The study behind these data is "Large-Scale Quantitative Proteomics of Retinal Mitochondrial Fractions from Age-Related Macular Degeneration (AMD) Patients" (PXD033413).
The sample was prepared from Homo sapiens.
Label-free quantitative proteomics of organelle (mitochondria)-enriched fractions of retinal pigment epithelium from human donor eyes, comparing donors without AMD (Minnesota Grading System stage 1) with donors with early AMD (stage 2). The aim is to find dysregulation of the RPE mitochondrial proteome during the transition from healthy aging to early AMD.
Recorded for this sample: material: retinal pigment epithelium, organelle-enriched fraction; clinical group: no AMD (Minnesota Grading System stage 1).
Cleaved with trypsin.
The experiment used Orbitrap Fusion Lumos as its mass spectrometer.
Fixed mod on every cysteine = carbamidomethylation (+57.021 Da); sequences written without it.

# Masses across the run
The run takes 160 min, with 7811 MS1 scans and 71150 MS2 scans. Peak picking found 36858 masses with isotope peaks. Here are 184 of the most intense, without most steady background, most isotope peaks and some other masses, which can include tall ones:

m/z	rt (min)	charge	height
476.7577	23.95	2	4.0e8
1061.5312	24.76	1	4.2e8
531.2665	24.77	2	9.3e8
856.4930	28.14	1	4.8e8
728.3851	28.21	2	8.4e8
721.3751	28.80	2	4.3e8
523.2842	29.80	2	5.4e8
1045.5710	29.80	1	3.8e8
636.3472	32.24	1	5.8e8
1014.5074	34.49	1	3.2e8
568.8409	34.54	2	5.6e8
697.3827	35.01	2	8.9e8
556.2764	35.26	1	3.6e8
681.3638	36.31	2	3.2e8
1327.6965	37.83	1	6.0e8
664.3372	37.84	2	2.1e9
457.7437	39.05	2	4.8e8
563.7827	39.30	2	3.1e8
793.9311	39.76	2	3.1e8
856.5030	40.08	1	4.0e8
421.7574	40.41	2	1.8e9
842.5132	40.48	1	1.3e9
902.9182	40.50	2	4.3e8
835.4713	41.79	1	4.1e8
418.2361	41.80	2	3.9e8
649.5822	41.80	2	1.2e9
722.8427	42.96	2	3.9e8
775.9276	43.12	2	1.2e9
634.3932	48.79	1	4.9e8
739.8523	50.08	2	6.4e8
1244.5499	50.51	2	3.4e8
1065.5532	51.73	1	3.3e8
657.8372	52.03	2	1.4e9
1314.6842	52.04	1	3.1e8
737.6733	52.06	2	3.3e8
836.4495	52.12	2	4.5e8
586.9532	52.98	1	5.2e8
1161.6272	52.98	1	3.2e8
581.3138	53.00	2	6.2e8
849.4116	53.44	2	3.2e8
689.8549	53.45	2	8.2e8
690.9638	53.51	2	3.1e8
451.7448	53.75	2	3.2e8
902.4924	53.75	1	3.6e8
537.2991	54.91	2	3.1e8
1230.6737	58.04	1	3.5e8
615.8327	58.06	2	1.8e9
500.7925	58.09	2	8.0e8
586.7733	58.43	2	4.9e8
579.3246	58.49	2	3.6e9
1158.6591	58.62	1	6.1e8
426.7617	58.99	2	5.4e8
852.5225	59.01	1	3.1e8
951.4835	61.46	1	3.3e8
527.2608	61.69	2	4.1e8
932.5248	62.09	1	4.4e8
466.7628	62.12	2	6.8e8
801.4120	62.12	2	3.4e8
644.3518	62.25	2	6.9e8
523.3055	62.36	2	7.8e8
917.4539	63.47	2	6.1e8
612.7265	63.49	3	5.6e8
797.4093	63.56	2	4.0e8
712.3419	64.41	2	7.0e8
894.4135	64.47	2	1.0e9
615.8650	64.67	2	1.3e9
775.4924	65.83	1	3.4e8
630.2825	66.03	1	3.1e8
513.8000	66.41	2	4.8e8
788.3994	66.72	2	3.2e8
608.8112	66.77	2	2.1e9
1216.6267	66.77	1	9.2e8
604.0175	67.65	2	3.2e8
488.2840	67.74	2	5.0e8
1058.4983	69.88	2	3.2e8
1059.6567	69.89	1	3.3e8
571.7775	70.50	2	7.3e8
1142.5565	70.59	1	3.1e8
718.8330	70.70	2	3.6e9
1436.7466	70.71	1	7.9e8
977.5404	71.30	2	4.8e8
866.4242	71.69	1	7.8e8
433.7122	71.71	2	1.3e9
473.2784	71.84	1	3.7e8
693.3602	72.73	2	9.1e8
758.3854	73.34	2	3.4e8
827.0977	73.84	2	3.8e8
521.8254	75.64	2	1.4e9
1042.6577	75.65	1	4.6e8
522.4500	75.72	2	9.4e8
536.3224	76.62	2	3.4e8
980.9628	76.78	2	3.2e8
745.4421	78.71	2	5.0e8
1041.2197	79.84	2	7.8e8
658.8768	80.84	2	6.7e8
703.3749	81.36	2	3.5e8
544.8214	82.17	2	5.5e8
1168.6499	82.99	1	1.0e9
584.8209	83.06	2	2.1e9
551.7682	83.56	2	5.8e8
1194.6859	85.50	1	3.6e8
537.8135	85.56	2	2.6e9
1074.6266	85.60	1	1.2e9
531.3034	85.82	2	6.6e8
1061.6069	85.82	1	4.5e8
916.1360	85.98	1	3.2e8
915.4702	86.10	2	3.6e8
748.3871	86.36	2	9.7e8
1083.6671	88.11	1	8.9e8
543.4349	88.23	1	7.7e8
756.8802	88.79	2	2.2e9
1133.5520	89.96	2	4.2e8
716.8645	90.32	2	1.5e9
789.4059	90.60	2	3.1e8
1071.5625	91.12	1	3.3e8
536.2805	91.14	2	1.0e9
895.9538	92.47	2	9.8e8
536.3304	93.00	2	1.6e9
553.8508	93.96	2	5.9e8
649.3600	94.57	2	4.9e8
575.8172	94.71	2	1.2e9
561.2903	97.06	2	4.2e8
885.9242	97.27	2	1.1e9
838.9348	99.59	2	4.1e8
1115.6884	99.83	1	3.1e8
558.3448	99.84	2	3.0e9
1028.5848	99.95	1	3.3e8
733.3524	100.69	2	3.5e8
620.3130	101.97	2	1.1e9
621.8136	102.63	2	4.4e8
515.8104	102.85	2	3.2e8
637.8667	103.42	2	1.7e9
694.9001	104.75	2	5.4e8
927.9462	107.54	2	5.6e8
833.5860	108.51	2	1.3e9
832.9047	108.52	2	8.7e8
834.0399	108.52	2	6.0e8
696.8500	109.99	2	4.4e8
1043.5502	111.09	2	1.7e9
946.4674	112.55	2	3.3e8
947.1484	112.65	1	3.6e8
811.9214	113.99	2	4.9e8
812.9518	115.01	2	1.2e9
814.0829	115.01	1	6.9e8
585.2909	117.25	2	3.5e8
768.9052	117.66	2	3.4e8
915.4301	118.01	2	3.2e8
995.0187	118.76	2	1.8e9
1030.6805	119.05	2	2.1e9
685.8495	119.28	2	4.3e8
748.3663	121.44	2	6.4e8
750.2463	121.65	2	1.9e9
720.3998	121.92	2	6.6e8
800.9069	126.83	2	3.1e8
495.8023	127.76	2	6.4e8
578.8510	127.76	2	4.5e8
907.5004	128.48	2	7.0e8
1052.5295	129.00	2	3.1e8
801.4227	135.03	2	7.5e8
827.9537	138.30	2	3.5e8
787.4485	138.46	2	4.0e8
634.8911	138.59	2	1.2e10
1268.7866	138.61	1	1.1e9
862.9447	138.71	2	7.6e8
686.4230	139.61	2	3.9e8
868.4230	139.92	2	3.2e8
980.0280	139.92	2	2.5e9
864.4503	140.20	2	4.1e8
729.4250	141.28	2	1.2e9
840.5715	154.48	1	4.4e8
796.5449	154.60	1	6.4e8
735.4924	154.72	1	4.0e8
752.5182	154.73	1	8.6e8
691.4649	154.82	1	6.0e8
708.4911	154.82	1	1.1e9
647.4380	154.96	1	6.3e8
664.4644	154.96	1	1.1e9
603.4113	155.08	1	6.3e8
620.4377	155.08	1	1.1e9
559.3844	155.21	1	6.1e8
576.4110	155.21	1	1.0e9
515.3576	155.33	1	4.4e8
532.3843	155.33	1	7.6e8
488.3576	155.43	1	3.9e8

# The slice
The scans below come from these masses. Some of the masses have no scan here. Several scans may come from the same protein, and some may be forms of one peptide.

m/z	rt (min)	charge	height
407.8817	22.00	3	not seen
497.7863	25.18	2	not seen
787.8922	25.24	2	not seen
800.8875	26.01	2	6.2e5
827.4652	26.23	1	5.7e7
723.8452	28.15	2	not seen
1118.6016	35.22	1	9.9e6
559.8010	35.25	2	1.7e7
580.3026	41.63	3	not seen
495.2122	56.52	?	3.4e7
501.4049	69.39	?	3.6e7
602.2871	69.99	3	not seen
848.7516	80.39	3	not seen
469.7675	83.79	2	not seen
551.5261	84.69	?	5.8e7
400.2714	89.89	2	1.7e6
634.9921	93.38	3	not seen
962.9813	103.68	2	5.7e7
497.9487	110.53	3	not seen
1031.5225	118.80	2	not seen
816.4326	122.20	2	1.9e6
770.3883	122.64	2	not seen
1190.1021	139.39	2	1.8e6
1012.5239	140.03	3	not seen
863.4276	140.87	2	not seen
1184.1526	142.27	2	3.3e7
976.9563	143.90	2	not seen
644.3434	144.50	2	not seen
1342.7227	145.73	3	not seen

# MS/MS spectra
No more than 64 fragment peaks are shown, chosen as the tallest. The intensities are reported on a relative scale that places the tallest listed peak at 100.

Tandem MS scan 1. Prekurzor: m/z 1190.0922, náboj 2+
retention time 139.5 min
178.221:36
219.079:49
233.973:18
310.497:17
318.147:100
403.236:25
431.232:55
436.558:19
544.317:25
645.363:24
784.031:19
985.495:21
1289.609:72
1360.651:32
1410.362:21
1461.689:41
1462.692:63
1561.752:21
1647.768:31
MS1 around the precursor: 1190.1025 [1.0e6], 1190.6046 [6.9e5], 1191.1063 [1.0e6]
Call: SMVILTSSVTAGTAEEFTYIMK (fairly high, 90%)
Protein: Retinol-binding protein 3 (RBP3, P10745)
Peak identities:
m/z 219.079: b2
m/z 318.147: b3
m/z 403.236: a4
m/z 431.232: b4
m/z 544.317: b5
m/z 645.363: b6
m/z 1289.609: y11
m/z 1360.651: y12
m/z 1461.689: y13
m/z 1462.692: y13 13C

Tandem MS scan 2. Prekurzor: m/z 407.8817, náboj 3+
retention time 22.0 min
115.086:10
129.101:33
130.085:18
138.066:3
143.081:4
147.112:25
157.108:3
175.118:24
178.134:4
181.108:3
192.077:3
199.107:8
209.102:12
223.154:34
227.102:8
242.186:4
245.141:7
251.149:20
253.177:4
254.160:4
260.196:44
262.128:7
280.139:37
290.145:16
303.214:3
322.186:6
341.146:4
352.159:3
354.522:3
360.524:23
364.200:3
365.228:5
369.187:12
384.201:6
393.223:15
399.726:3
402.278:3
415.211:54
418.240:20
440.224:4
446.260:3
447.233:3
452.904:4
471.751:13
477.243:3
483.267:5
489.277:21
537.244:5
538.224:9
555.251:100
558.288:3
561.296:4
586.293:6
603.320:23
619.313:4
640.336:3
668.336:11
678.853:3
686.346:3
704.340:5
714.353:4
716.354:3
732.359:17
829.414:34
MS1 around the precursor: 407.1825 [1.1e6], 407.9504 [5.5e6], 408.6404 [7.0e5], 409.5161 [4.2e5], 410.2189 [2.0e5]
Call: AAHIPENAKDR (high, 99%)
Protein: Retinol-binding protein 3 (RBP3, P10745)
Peak identities:
m/z 115.086: a2
m/z 143.081: b2
m/z 157.108: y1-H2O
m/z 175.118: y1
m/z 181.108: int AH-CO
m/z 199.107: int PE-CO
m/z 209.102: int AH
m/z 223.154: int HI-CO
m/z 227.102: int PE
m/z 245.141: y4(2+)
m/z 251.149: int HI
m/z 262.128: b3-H2O
m/z 280.139: b3
m/z 290.145: y2
m/z 322.186: int AHI
m/z 341.146: int PEN
m/z 360.524: y9(3+)
m/z 365.228: a4
m/z 384.201: y10(3+)
m/z 393.223: b4
m/z 415.211: y7(2+)
m/z 418.240: y3
m/z 471.751: y8(2+)
m/z 477.243: int HIPE
m/z 489.277: y4
m/z 586.293: y5-NH3
m/z 603.320: y5
m/z 619.313: b6
m/z 714.353: y6-H2O
m/z 732.359: y6
m/z 829.414: y7

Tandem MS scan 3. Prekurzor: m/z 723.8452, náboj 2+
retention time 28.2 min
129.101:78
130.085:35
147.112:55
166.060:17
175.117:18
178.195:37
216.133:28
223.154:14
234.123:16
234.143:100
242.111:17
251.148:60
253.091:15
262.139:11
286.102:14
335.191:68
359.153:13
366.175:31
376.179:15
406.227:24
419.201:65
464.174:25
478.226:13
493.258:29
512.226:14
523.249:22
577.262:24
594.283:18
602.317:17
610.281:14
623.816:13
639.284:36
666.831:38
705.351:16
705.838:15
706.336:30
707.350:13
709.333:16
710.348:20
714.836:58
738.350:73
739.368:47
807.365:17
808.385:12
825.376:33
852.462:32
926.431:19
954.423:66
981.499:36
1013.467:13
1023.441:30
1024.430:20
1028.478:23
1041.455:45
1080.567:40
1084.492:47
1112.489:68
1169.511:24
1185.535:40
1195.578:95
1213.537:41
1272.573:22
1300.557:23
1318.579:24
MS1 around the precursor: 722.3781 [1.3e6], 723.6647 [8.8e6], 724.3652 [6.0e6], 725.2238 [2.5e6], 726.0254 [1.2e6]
Call: RFDGYVSESATSK (high, 99%)
Protein: Long-chain fatty acid transport protein 1 (SLC27A1, Q6PCB7)
Peak identities:
m/z 129.101: y1-H2O
m/z 130.085: y1-NH3
m/z 147.112: y1
m/z 216.133: y2-H2O
m/z 234.143: y2
m/z 335.191: y3
m/z 406.227: y4
m/z 419.201: b3
m/z 493.258: y5
m/z 512.226: b9-H2O(2+)
m/z 639.284: b5
m/z 709.333: y7
m/z 714.836: prec-H2O(2+)
m/z 738.350: b6
m/z 807.365: b7-H2O
m/z 825.376: b7
m/z 926.431: a8
m/z 954.423: b8
m/z 1023.441: b9-H2O
m/z 1024.430: b9-NH3
m/z 1028.478: y10
m/z 1041.455: b9
m/z 1084.492: a10
m/z 1112.489: b10
m/z 1213.537: b11
m/z 1272.573: y12-H2O
m/z 1300.557: b12

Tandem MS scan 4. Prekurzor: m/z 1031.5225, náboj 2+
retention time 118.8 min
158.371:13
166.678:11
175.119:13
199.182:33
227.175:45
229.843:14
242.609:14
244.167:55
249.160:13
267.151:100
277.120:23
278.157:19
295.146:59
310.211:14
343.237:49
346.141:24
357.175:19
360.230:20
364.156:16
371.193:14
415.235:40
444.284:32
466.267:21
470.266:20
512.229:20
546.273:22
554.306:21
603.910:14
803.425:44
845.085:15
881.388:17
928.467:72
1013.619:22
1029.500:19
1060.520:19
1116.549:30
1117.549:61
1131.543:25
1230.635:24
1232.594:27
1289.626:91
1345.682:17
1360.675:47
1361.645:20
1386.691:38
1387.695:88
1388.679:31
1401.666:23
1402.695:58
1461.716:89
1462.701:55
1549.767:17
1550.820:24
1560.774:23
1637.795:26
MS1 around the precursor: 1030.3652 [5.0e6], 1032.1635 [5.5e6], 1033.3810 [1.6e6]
Compared with scan 1, this peptide measures about 317.14 Da lighter. Recurring here: that scan's y11, y12 and y13. Moved by the same mass: scan 1's b5 to 227.175 (b2 here).
Call: ILTSSVTAGTAEEFTYIMK (high, 99%)
Protein: Retinol-binding protein 3 (RBP3, P10745)
Peak identities:
m/z 199.182: a2
m/z 227.175: b2
m/z 278.157: y2
m/z 310.211: b3-H2O
m/z 554.306: y4
m/z 1060.520: y8
m/z 1131.543: y9
m/z 1232.594: y10
m/z 1289.626: y11
m/z 1360.675: y12
m/z 1461.716: y13
m/z 1560.774: y14

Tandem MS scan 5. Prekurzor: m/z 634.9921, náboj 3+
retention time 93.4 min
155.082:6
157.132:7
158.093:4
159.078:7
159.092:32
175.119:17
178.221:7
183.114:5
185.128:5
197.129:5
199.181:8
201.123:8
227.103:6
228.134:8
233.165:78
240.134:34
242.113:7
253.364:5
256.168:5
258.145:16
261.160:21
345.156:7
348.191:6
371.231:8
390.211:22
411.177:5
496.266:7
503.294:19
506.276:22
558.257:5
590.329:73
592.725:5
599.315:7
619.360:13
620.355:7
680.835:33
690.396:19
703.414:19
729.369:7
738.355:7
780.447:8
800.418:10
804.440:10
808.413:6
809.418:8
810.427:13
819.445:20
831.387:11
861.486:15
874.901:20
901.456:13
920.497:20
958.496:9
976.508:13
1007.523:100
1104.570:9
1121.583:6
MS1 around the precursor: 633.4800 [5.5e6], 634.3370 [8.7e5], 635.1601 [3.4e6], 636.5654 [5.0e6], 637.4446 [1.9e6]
Call: GSLLWNQQDGTLSLSQR (high, 99%)
Protein: ER membrane protein complex subunit 10 (EMC10, Q5UCC4)
Peak identities:
m/z 158.093: y1-NH3
m/z 159.092: immonium W
m/z 175.119: y1
m/z 240.134: b3-H2O
m/z 258.145: b3
m/z 371.231: b4
m/z 390.211: y3
m/z 503.294: y4
m/z 590.329: y5
m/z 703.414: y6
m/z 861.486: y8
m/z 958.496: y9-H2O
m/z 976.508: y9
m/z 1104.570: y10

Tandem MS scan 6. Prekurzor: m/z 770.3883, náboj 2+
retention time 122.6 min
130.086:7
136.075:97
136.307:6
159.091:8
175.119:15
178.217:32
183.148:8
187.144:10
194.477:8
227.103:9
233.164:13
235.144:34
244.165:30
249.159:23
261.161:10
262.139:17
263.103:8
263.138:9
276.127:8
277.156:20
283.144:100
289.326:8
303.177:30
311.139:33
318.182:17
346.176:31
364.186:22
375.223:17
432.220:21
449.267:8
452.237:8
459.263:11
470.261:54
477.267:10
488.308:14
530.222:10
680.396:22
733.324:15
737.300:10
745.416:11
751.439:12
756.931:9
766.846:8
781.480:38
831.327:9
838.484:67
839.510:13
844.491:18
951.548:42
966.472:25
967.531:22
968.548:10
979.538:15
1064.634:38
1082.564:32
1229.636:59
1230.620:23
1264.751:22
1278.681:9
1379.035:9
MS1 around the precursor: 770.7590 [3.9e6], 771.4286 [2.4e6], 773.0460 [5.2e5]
Call: YFFDEGPPVLLDK (high, 99%)
Protein: Retinol-binding protein 3 (RBP3, P10745)
Peak identities:
m/z 130.086: y1-NH3
m/z 136.075: immonium Y
m/z 262.139: y2
m/z 283.144: a2
m/z 311.139: b2
m/z 375.223: y3
m/z 488.308: y4
m/z 781.480: y7
m/z 1082.564: y10
m/z 1229.636: y11

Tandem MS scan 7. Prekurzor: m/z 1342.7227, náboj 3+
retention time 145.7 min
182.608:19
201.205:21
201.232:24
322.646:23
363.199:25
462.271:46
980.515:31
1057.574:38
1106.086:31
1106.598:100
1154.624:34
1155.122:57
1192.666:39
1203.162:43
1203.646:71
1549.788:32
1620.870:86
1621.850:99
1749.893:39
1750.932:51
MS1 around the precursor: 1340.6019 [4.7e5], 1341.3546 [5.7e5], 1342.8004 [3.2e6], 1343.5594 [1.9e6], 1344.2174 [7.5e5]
Call: LLVFHSPGELVVEEAPPPPPAVPSPEELTYLIEALFK at M+1 (low, 60%)
Protein: Retinol-binding protein 3 (RBP3, P10745), if the peptide is right
Peak identities:
m/z 363.199: int APPP
m/z 462.271: int PPPAV
m/z 980.515: b9
m/z 1057.574: y19(2+)
m/z 1106.086: y20(2+)
m/z 1154.624: y21(2+)
m/z 1155.122: y21(2+) 13C
m/z 1192.666: b11
m/z 1203.162: y22(2+)
m/z 1620.870: b15

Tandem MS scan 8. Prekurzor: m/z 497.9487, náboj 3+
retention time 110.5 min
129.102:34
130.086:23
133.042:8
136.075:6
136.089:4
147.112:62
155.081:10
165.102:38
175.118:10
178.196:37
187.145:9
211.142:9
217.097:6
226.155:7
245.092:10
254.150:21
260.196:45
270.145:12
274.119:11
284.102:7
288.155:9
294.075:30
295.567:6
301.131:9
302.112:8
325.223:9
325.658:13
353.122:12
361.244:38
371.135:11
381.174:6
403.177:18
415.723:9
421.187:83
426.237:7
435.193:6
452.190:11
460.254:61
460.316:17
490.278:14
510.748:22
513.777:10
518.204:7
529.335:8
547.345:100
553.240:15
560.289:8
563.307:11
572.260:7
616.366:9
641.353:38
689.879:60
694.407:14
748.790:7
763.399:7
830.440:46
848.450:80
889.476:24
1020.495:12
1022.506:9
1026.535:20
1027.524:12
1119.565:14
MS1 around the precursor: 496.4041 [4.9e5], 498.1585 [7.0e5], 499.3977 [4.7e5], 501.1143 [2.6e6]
Call: LPGVVHCLQEVLK (high, 99%)
Protein: Retinol-binding protein 3 (RBP3, P10745)
Peak identities:
m/z 129.102: y1-H2O
m/z 130.086: y1-NH3
m/z 133.042: immonium C(cam)
m/z 147.112: y1
m/z 211.142: b2
m/z 254.150: int PGV
m/z 260.196: y2
m/z 460.254: y12(3+)
m/z 490.278: int PGVVH
m/z 513.777: y8(2+)
m/z 563.307: y9(2+)
m/z 616.366: y5
m/z 641.353: y11(2+)
m/z 689.879: y12(2+)
m/z 763.399: b7
m/z 889.476: y7
m/z 1026.535: y8

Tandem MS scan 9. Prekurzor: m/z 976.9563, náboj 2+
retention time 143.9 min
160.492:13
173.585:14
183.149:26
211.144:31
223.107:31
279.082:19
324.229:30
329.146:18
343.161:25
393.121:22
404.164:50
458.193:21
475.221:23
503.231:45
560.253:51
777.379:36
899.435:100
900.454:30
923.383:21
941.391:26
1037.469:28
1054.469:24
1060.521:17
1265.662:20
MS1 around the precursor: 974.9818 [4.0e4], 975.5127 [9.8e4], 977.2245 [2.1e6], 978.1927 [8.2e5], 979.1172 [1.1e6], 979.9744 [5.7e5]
Call: YNPGSYSTAIPLLCSYF (low, 60%)
Protein: Retinol-binding protein 3 (RBP3, P10745), if the peptide is right
Peak identities:
m/z 324.229: int IPL
m/z 329.146: y2
m/z 899.435: y7
m/z 923.383: b9-H2O
m/z 941.391: b9
m/z 1037.469: b10-NH3
m/z 1054.469: b10

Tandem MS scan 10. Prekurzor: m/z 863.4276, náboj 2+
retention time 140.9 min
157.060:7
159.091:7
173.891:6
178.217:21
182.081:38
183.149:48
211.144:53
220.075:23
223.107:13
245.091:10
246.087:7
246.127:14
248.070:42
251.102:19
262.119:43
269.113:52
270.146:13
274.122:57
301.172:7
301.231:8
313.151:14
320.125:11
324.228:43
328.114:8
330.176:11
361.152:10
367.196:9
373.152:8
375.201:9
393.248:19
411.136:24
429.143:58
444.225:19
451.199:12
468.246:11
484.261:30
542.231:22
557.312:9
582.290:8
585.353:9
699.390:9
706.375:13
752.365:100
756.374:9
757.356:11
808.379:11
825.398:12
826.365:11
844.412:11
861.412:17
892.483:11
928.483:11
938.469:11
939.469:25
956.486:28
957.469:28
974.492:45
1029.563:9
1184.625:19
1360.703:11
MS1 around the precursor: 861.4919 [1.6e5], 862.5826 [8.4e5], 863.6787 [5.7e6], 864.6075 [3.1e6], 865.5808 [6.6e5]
Call: FNIGGPTSSIPILCSY (high, 99%)
Protein: Retinol-binding protein 3 (RBP3, P10745)
Peak identities:
m/z 182.081: y1
m/z 183.149: int IP-CO
m/z 211.144: int IP
m/z 220.075: int CS-CO
m/z 245.091: b2-NH3
m/z 246.127: int LC-CO
m/z 248.070: int CS
m/z 251.102: y2-H2O
m/z 262.119: b2
m/z 269.113: y2
m/z 274.122: int LC
m/z 313.151: int GGPT
m/z 324.228: int IPI
m/z 361.152: int LCS
m/z 375.201: b3
m/z 411.136: y3-H2O
m/z 429.143: y3
m/z 484.261: int PILC
m/z 542.231: y4
m/z 752.365: y6
m/z 756.374: b8-H2O
m/z 757.356: b8-NH3
m/z 861.412: b9
m/z 956.486: b10-H2O
m/z 957.469: b10-NH3
m/z 974.492: b10
m/z 1184.625: b12

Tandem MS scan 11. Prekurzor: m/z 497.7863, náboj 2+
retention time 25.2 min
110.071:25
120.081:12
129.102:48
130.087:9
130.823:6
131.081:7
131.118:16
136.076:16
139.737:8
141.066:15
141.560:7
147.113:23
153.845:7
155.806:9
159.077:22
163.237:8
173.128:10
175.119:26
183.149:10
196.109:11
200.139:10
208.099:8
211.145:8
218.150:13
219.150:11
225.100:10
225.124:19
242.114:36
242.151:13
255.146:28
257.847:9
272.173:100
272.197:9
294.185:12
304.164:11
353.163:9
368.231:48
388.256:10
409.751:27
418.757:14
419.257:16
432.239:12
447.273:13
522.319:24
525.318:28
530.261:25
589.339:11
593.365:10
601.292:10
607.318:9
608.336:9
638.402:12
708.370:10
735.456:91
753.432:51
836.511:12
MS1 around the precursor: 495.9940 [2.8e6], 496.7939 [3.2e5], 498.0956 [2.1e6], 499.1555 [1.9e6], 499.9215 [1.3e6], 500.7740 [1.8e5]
Call: GTTPLHVAAK (high, 99%)
Protein: ARF GTPase-activating protein GIT1 (GIT1, Q9Y2X7)
Peak identities:
m/z 110.071: immonium H
m/z 129.102: y1-H2O
m/z 130.087: y1-NH3
m/z 131.081: a2
m/z 141.066: b2-H2O
m/z 147.113: y1
m/z 159.077: b2
m/z 200.139: y2-H2O
m/z 218.150: y2
m/z 242.114: b3-H2O
m/z 242.151: int VAA
m/z 304.164: b6(2+)
m/z 368.231: y7(2+)
m/z 388.256: y4
m/z 409.751: y8-H2O(2+)
m/z 418.757: y8(2+)
m/z 447.273: int PLHV
m/z 525.318: y5
m/z 607.318: b6
m/z 638.402: y6
m/z 735.456: y7
m/z 836.511: y8

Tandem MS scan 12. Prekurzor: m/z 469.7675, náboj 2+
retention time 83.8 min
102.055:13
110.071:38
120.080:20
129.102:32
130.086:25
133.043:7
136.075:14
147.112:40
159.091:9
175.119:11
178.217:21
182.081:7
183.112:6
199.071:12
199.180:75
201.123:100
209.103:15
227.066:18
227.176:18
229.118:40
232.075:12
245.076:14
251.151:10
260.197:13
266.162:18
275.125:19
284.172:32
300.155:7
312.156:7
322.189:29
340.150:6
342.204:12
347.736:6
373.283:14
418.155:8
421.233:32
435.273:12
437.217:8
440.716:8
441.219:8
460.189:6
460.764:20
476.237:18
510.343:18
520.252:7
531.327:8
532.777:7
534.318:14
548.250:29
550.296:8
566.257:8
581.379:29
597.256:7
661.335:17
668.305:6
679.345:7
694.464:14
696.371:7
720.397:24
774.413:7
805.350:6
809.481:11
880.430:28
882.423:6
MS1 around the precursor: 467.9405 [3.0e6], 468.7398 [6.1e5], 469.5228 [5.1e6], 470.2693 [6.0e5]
Call: EDIAHILK (high, 99%)
Protein: Retinol-binding protein 3 (RBP3, P10745)
Peak identities:
m/z 102.055: a1
m/z 110.071: immonium H
m/z 129.102: y1-H2O
m/z 130.086: y1-NH3
m/z 147.112: y1
m/z 227.066: b2-H2O
m/z 245.076: b2
m/z 260.197: y2
m/z 300.155: int DIA
m/z 322.189: int IAH
m/z 340.150: b3-H2O
m/z 347.736: y6(2+)
m/z 373.283: y3
m/z 435.273: int IAHI
m/z 437.217: int DIAH
m/z 460.764: prec-H2O(2+)
m/z 510.343: y4
m/z 548.250: b5-H2O
m/z 566.257: b5
m/z 581.379: y5
m/z 661.335: b6-H2O
m/z 679.345: b6
m/z 694.464: y6
m/z 774.413: b7-H2O
m/z 809.481: y7

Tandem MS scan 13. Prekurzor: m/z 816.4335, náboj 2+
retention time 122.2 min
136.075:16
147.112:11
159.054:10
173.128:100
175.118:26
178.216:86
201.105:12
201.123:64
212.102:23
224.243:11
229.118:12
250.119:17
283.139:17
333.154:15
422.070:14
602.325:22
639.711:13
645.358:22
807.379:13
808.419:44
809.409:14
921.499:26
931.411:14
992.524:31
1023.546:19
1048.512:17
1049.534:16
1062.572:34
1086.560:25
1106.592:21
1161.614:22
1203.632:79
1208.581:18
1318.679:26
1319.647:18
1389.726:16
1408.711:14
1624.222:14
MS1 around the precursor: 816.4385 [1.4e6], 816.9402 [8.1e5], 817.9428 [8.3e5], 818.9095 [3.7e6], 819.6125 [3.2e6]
Call: SLLDPNAIYQELQK (high, 99%)
Protein: Long-chain fatty acid transport protein 1 (SLC27A1, Q6PCB7)
Peak identities:
m/z 136.075: immonium Y
m/z 147.112: y1
m/z 173.128: a2
m/z 201.123: b2
m/z 212.102: int PN
m/z 229.118: int LD
m/z 283.139: int PNA
m/z 602.325: y10(2+)
m/z 645.358: y5
m/z 808.419: y6
m/z 921.499: y7
m/z 992.524: y8
m/z 1106.592: y9
m/z 1203.632: y10
m/z 1318.679: y11

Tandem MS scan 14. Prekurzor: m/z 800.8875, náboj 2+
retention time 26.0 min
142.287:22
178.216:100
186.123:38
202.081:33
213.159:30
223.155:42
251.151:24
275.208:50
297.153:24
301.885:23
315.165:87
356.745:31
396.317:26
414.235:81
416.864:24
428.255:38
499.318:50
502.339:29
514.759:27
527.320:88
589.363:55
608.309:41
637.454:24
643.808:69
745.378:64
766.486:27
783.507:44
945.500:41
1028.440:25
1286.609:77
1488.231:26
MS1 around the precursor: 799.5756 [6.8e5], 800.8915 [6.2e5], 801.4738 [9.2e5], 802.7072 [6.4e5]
Call: GKEPDETVHSFAQR (fairly high, 90%)
Protein: Protoporphyrinogen oxidase (PPOX, P50336)
Peak identities:
m/z 186.123: b2
m/z 297.153: b3-H2O
m/z 315.165: b3
m/z 608.309: y5
m/z 643.808: y11(2+)
m/z 745.378: y6
m/z 1286.609: y11

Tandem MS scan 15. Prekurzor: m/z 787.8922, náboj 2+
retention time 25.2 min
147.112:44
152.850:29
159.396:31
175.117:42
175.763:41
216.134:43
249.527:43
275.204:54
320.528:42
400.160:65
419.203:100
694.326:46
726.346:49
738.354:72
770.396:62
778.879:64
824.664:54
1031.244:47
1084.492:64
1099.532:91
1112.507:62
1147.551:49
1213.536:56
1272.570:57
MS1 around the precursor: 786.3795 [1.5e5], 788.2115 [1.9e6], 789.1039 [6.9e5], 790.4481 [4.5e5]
Against scan 3, the neutral mass is about 128.09 Da heavier. Recurring here: that scan's b3, b6, b10, b11 and y1.
Call: RFDGYVSESATSKK (fairly high, 90%)
Protein: Long-chain fatty acid transport protein 1 (SLC27A1, Q6PCB7)
Peak identities:
m/z 147.112: y1
m/z 275.204: y2
m/z 419.203: b3
m/z 738.354: b6
m/z 778.879: prec-H2O(2+)
m/z 1112.507: b10
m/z 1213.536: b11

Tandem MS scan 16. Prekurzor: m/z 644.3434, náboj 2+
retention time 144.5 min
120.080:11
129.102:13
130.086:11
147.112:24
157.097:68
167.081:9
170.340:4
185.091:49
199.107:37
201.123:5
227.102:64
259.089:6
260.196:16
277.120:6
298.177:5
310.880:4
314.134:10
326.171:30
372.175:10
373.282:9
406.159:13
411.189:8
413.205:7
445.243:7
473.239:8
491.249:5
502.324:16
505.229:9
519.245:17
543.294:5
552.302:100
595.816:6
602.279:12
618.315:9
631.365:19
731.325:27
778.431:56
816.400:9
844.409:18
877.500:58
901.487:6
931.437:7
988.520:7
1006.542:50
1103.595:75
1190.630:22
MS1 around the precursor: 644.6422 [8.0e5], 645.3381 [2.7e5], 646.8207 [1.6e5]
Call: PSPEVFEELIK (high, 99%)
Protein: Retinol-binding protein 3 (RBP3, P10745)
Peak identities:
m/z 120.080: immonium F
m/z 129.102: y1-H2O
m/z 130.086: y1-NH3
m/z 147.112: y1
m/z 157.097: a2
m/z 167.081: b2-H2O
m/z 185.091: b2
m/z 199.107: int PE-CO
m/z 227.102: int PE
m/z 259.089: int EE
m/z 260.196: y2
m/z 314.134: int SPE
m/z 326.171: int PEV
m/z 372.175: int EEL
m/z 373.282: y3
m/z 406.159: int FEE
m/z 411.189: b4
m/z 413.205: int SPEV
m/z 473.239: int PEVF
m/z 502.324: y4
m/z 505.229: int EVFE
m/z 519.245: int FEEL
m/z 543.294: y9-H2O(2+)
m/z 552.302: y9(2+)
m/z 595.816: y10(2+)
m/z 602.279: int PEVFE
m/z 631.365: y5
m/z 731.325: int PEVFEE
m/z 778.431: y6
m/z 877.500: y7
m/z 1006.542: y8
m/z 1103.595: y9
m/z 1190.630: y10

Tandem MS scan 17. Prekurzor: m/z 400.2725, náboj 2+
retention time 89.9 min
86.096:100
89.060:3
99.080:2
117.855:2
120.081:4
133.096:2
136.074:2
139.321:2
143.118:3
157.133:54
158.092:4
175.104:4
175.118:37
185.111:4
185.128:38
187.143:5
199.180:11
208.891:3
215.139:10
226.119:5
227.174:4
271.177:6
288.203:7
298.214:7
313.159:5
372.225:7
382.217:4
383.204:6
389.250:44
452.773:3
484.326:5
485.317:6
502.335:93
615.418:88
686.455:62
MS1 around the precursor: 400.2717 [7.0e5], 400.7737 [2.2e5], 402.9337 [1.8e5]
Call: LAILTLR (high, 99%)
Protein: Retinol-binding protein 3 (RBP3, P10745)
Peak identities:
m/z 86.096: immonium L/I
m/z 157.133: a2
m/z 158.092: y1-NH3
m/z 175.118: y1
m/z 185.128: b2
m/z 187.143: int LT-CO
m/z 199.180: int IL-CO
m/z 215.139: int LT
m/z 227.174: int IL
m/z 271.177: y2-NH3
m/z 288.203: y2
m/z 298.214: b3
m/z 372.225: y3-NH3
m/z 389.250: y3
m/z 484.326: y4-H2O
m/z 502.335: y4
m/z 615.418: y5
m/z 686.455: y6

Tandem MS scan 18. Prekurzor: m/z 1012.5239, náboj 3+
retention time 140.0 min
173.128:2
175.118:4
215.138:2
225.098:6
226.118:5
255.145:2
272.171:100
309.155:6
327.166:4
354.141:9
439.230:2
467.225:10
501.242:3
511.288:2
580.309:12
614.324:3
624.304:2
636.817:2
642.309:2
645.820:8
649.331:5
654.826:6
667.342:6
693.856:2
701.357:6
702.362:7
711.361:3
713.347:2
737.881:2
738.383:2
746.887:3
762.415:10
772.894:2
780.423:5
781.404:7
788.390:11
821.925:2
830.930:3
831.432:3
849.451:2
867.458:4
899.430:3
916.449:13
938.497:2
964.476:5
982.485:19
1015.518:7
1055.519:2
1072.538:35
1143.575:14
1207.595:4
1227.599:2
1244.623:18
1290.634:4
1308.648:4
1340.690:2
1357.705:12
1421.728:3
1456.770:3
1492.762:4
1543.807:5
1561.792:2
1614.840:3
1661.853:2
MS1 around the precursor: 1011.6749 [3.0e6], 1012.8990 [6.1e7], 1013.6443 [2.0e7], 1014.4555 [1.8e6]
Call: SHEILSISDPQTLASVLTAGVQSSLNDPR (high, 99%)
Protein: Retinol-binding protein 3 (RBP3, P10745)
Peak identities:
m/z 175.118: y1
m/z 215.138: int TL
m/z 225.098: b2
m/z 226.118: int PQ
m/z 255.145: y2-NH3
m/z 272.171: y2
m/z 309.155: int PQT-H2O
m/z 327.166: int PQT
m/z 354.141: b3
m/z 439.230: a4
m/z 467.225: b4
m/z 501.242: y4
m/z 511.288: int PQTLA
m/z 580.309: b5
m/z 614.324: y5
m/z 645.820: b12-H2O(2+)
m/z 649.331: b6-H2O
m/z 654.826: b12(2+)
m/z 667.342: b6
m/z 701.357: y6
m/z 702.362: b13-H2O(2+)
m/z 711.361: b13(2+)
m/z 737.881: b14-H2O(2+)
m/z 738.383: b14-H2O(2+) 13C
m/z 746.887: b14(2+)
m/z 762.415: b7-H2O
m/z 780.423: b7
m/z 781.404: b15-H2O(2+)
m/z 788.390: y7
m/z 830.930: b16-H2O(2+)
m/z 831.432: b16-H2O(2+) 13C
m/z 849.451: b8-H2O
m/z 867.458: b8
m/z 916.449: y8
m/z 938.497: b18-NH3(2+)
m/z 964.476: b9-H2O
m/z 982.485: b9
m/z 1015.518: y9
m/z 1055.519: y10-NH3
m/z 1072.538: y10
m/z 1143.575: y11
m/z 1207.595: b11
m/z 1227.599: y12-NH3
m/z 1244.623: y12
m/z 1290.634: b12-H2O
m/z 1308.648: b12
m/z 1340.690: y13-NH3
m/z 1357.705: y13
m/z 1421.728: b13
m/z 1456.770: y14
m/z 1492.762: b14
m/z 1543.807: y15
m/z 1561.792: b15-H2O
m/z 1614.840: y16

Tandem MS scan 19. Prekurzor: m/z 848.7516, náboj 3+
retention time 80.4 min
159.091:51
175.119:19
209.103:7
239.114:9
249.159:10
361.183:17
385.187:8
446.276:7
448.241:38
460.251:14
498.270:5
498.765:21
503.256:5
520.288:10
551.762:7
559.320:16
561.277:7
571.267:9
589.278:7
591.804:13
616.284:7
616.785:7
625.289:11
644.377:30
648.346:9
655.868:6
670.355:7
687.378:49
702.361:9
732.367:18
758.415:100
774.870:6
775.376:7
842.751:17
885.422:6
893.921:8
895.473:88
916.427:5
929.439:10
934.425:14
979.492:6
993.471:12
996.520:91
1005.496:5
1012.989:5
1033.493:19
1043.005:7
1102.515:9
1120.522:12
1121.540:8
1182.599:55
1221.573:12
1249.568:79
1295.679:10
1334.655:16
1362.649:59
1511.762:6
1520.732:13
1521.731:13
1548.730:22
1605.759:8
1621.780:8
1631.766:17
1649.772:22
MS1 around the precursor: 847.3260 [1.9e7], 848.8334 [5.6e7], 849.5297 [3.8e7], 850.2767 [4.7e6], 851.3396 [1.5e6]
Call: IYSRPDDSVSELWTHAQVVGER (high, 99%)
Protein: Retinol-binding protein 3 (RBP3, P10745)
Peak identities:
m/z 159.091: immonium W
m/z 175.119: y1
m/z 209.103: int HA
m/z 239.114: int TH
m/z 249.159: a2
m/z 361.183: y3
m/z 448.241: y8(2+)
m/z 460.251: y4
m/z 498.765: y9(2+)
m/z 503.256: b4-NH3
m/z 520.288: b4
m/z 551.762: b10-H2O(2+)
m/z 559.320: y5
m/z 591.804: y10(2+)
m/z 616.284: b11-H2O(2+)
m/z 616.785: b11-H2O(2+) 13C
m/z 625.289: b11(2+)
m/z 648.346: y11(2+)
m/z 670.355: y6-NH3
m/z 687.378: y6
m/z 732.367: b6
m/z 758.415: y7
m/z 774.870: b13(2+)
m/z 775.376: b13(2+) 13C
m/z 842.751: prec-H2O(3+)
m/z 893.921: b15(2+)
m/z 895.473: y8
m/z 929.439: b16(2+)
m/z 934.425: b8
m/z 979.492: y9-NH3
m/z 993.471: b17(2+)
m/z 996.520: y9
m/z 1005.496: a9
m/z 1012.989: y18(2+)
m/z 1033.493: b9
m/z 1043.005: b18(2+)
m/z 1102.515: b10-H2O
m/z 1120.522: b10
m/z 1182.599: y10
m/z 1221.573: a11
m/z 1249.568: b11
m/z 1295.679: y11
m/z 1334.655: a12
m/z 1362.649: b12
m/z 1511.762: y13
m/z 1520.732: a13
m/z 1521.731: a13 13C
m/z 1548.730: b13
m/z 1621.780: a14
m/z 1631.766: b14-H2O
m/z 1649.772: b14

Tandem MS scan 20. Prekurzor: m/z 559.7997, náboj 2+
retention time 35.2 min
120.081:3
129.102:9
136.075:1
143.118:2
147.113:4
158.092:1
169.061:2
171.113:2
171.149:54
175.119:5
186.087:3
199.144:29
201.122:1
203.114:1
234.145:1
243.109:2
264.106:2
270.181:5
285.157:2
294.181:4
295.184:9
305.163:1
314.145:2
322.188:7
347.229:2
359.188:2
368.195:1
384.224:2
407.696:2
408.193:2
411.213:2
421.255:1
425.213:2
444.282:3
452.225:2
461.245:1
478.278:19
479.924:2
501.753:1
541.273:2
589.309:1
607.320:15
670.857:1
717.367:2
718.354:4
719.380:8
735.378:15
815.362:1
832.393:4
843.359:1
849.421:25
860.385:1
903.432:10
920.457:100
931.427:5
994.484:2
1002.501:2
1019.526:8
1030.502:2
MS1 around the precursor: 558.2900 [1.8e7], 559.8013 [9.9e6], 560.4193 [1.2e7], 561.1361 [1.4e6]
Call: VVANQEGVFR (high, 99%)
Protein: Phosphatidylinositol-3-phosphatase SAC1 (SACM1L, Q9NTJ5)
Peak identities:
m/z 120.081: immonium F
m/z 143.118: int VA-CO
m/z 158.092: y1-NH3
m/z 171.113: int VA
m/z 171.149: a2
m/z 175.119: y1
m/z 186.087: int AN
m/z 199.144: b2
m/z 243.109: int NQ
m/z 270.181: b3
m/z 285.157: int VAN
m/z 305.163: y2-NH3
m/z 314.145: int ANQ
m/z 322.188: y2
m/z 359.188: y6-H2O(2+)
m/z 368.195: y6(2+)
m/z 384.224: b4
m/z 421.255: y3
m/z 425.213: y7(2+)
m/z 478.278: y4
m/z 501.753: y9-NH3(2+)
m/z 589.309: y5-H2O
m/z 607.320: y5
m/z 717.367: y6-H2O
m/z 718.354: y6-NH3
m/z 735.378: y6
m/z 832.393: y7-NH3
m/z 849.421: y7
m/z 903.432: y8-NH3
m/z 920.457: y8
m/z 1002.501: y9-NH3
m/z 1019.526: y9

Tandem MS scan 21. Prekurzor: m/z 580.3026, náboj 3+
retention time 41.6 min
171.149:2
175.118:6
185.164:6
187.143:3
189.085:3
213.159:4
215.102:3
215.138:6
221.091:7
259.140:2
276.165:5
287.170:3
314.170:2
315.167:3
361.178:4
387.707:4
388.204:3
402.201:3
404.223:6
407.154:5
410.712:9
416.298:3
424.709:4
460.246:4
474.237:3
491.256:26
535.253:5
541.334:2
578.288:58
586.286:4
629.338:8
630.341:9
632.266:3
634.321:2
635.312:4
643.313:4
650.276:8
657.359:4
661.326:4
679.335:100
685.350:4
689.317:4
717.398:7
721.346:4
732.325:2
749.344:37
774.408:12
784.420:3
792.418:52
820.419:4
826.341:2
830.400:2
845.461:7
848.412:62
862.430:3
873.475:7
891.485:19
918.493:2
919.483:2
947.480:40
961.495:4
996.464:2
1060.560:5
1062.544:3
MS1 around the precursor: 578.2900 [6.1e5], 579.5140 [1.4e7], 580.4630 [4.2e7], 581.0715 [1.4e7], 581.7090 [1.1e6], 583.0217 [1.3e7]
Call: YGADKDVVVLTSSQTR (high, 99%)
Protein: Retinol-binding protein 3 (RBP3, P10745)
Peak identities:
m/z 175.118: y1
m/z 185.164: int VL-CO
m/z 187.143: int LT-CO
m/z 189.085: int TS
m/z 213.159: int VL
m/z 215.102: int DV
m/z 215.138: int LT
m/z 221.091: b2
m/z 259.140: y2-NH3
m/z 276.165: y2
m/z 314.170: int DVV
m/z 315.167: int ADK
m/z 387.707: y7-H2O(2+)
m/z 404.223: y3
m/z 407.154: b4
m/z 424.709: b8(2+)
m/z 491.256: y4
m/z 535.253: b5
m/z 578.288: y5
m/z 632.266: b6-H2O
m/z 650.276: b6
m/z 661.326: y6-H2O
m/z 679.335: y6
m/z 721.346: a7
m/z 749.344: b7
m/z 774.408: y7-H2O
m/z 792.418: y7
m/z 820.419: a8
m/z 830.400: b8-H2O
m/z 848.412: b8
m/z 873.475: y8-H2O
m/z 891.485: y8
m/z 919.483: a9
m/z 947.480: b9
m/z 1060.560: b10

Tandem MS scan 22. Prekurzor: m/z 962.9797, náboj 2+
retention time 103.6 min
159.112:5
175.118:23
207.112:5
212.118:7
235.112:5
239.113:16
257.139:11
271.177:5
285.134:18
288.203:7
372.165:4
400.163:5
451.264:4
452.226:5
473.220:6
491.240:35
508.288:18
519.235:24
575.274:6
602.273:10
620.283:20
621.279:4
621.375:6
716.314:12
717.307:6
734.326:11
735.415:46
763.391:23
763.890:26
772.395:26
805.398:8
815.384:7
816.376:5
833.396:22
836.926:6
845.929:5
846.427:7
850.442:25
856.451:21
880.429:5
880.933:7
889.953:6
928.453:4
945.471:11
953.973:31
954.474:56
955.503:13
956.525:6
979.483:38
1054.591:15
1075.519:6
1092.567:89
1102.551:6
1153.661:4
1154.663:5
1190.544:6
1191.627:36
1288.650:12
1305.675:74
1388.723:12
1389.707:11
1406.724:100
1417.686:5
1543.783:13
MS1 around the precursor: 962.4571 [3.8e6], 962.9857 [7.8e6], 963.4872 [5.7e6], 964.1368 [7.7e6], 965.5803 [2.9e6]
Call: FSFHTNVLEDNIGYLR (high, 99%)
Protein: Retinol-binding protein 3 (RBP3, P10745)
Peak identities:
m/z 175.118: y1
m/z 207.112: a2
m/z 239.113: int HT
m/z 257.139: int FH-CO
m/z 271.177: y2-NH3
m/z 285.134: int FH
m/z 288.203: y2
m/z 372.165: int SFH
m/z 451.264: y3
m/z 452.226: int HTNV
m/z 491.240: a4
m/z 508.288: y4
m/z 519.235: b4
m/z 602.273: b5-H2O
m/z 620.283: b5
m/z 621.375: y5
m/z 716.314: b6-H2O
m/z 734.326: b6
m/z 735.415: y6
m/z 763.391: y13-H2O(2+)
m/z 763.890: y13-NH3(2+)
m/z 772.395: y13(2+)
m/z 805.398: a7
m/z 815.384: b7-H2O
m/z 816.376: b7-NH3
m/z 833.396: b7
m/z 836.926: y14-H2O(2+)
m/z 845.929: y14(2+)
m/z 846.427: y14(2+) 13C
m/z 850.442: y7
m/z 880.933: y15-NH3(2+)
m/z 953.973: prec-H2O(2+)
m/z 954.474: prec-NH3(2+)
m/z 979.483: y8
m/z 1075.519: b9
m/z 1092.567: y9
m/z 1190.544: b10
m/z 1191.627: y10
m/z 1288.650: y11-NH3
m/z 1305.675: y11
m/z 1388.723: y12-H2O
m/z 1389.707: y12-NH3
m/z 1406.724: y12
m/z 1417.686: b12
m/z 1543.783: y13

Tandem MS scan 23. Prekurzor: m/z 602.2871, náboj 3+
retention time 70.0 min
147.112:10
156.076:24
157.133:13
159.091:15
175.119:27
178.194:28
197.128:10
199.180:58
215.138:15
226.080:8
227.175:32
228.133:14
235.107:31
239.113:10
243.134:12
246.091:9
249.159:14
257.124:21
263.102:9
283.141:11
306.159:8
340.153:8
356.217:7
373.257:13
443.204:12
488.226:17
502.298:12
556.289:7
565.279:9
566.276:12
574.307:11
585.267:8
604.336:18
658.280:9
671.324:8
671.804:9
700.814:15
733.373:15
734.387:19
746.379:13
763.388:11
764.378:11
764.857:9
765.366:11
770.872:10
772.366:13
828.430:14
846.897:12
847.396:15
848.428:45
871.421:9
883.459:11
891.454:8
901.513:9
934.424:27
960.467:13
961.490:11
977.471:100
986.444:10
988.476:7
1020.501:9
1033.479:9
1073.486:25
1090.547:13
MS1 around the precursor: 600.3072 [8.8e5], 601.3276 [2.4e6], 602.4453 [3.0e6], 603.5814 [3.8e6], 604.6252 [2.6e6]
Compared with scan 19, the neutral mass is about 739.39 Da lighter. Shared peaks include scan 19's b8 and b9. Shifted by that mass: scan 19's y8 to 156.076 (y1 here), y9 to 257.124 (y2 here), y10 to 443.204 (y3 here), y11 to 556.289 (y4 here), y13 to 772.366 (y6 here).
Call: IYSRPDDSVSELWTH (high, 99%)
Protein: Retinol-binding protein 3 (RBP3, P10745)
Peak identities:
m/z 156.076: y1
m/z 159.091: immonium W
m/z 239.113: y2-H2O
m/z 249.159: a2
m/z 257.124: y2
m/z 443.204: y3
m/z 556.289: y4
m/z 764.857: y13(2+)
m/z 765.366: y13(2+) 13C
m/z 772.366: y6
m/z 847.396: b7
m/z 871.421: y7
m/z 934.424: b8
m/z 1033.479: b9
m/z 1073.486: y9

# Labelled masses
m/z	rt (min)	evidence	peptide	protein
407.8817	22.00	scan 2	AAHIPENAKDR	RBP3
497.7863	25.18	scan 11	GTTPLHVAAK	GIT1
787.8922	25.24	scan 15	RFDGYVSESATSKK	SLC27A1
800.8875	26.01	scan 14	GKEPDETVHSFAQR	PPOX
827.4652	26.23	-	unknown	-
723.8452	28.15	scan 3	RFDGYVSESATSK	SLC27A1
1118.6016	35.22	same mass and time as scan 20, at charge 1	VVANQEGVFR	SACM1L
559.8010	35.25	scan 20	VVANQEGVFR	SACM1L
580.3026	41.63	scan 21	YGADKDVVVLTSSQTR	RBP3
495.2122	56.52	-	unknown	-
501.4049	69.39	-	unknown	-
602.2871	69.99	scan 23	IYSRPDDSVSELWTH	RBP3
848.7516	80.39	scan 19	IYSRPDDSVSELWTHAQVVGER	RBP3
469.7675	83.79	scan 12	EDIAHILK	RBP3
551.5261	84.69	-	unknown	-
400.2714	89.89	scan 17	LAILTLR	RBP3
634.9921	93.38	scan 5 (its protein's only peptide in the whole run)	GSLLWNQQDGTLSLSQR	EMC10 (rests on one peptide)
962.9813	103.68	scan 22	FSFHTNVLEDNIGYLR	RBP3
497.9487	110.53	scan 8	LPGVVHCLQEVLK	RBP3
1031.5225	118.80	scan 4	ILTSSVTAGTAEEFTYIMK	RBP3
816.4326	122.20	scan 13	SLLDPNAIYQELQK	SLC27A1
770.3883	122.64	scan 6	YFFDEGPPVLLDK	RBP3
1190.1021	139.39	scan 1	SMVILTSSVTAGTAEEFTYIMK	RBP3
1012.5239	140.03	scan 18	SHEILSISDPQTLASVLTAGVQSSLNDPR	RBP3
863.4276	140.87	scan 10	FNIGGPTSSIPILCSY	RBP3
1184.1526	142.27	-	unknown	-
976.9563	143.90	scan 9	YNPGSYSTAIPLLCSYF (uncertain)	RBP3, if the peptide is right
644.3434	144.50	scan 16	PSPEVFEELIK	RBP3
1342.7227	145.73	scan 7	LLVFHSPGELVVEEAPPPPPAVPSPEELTYLIEALFK at M+1 (uncertain)	RBP3, if the peptide is right

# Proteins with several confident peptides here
- Scans 1, 2, 4, 6, 8, 10, 12, 16, 17, 18, 19, 21, 22 and 23: 14 peptides of Retinol-binding protein 3 (RBP3, P10745). These scans cover residues 58-86, 221-236, 240-247, 317-323, 326-338, 1000-1010, 1020-1046, 1083-1132 and 1138-1159 of its 1247 residues. Scans 7 and 9 may belong here too.
- Scans 3, 13 and 15: 3 peptides of Long-chain fatty acid transport protein 1 (SLC27A1, Q6PCB7). These scans cover residues 462-475 and 561-574 of its 646 residues.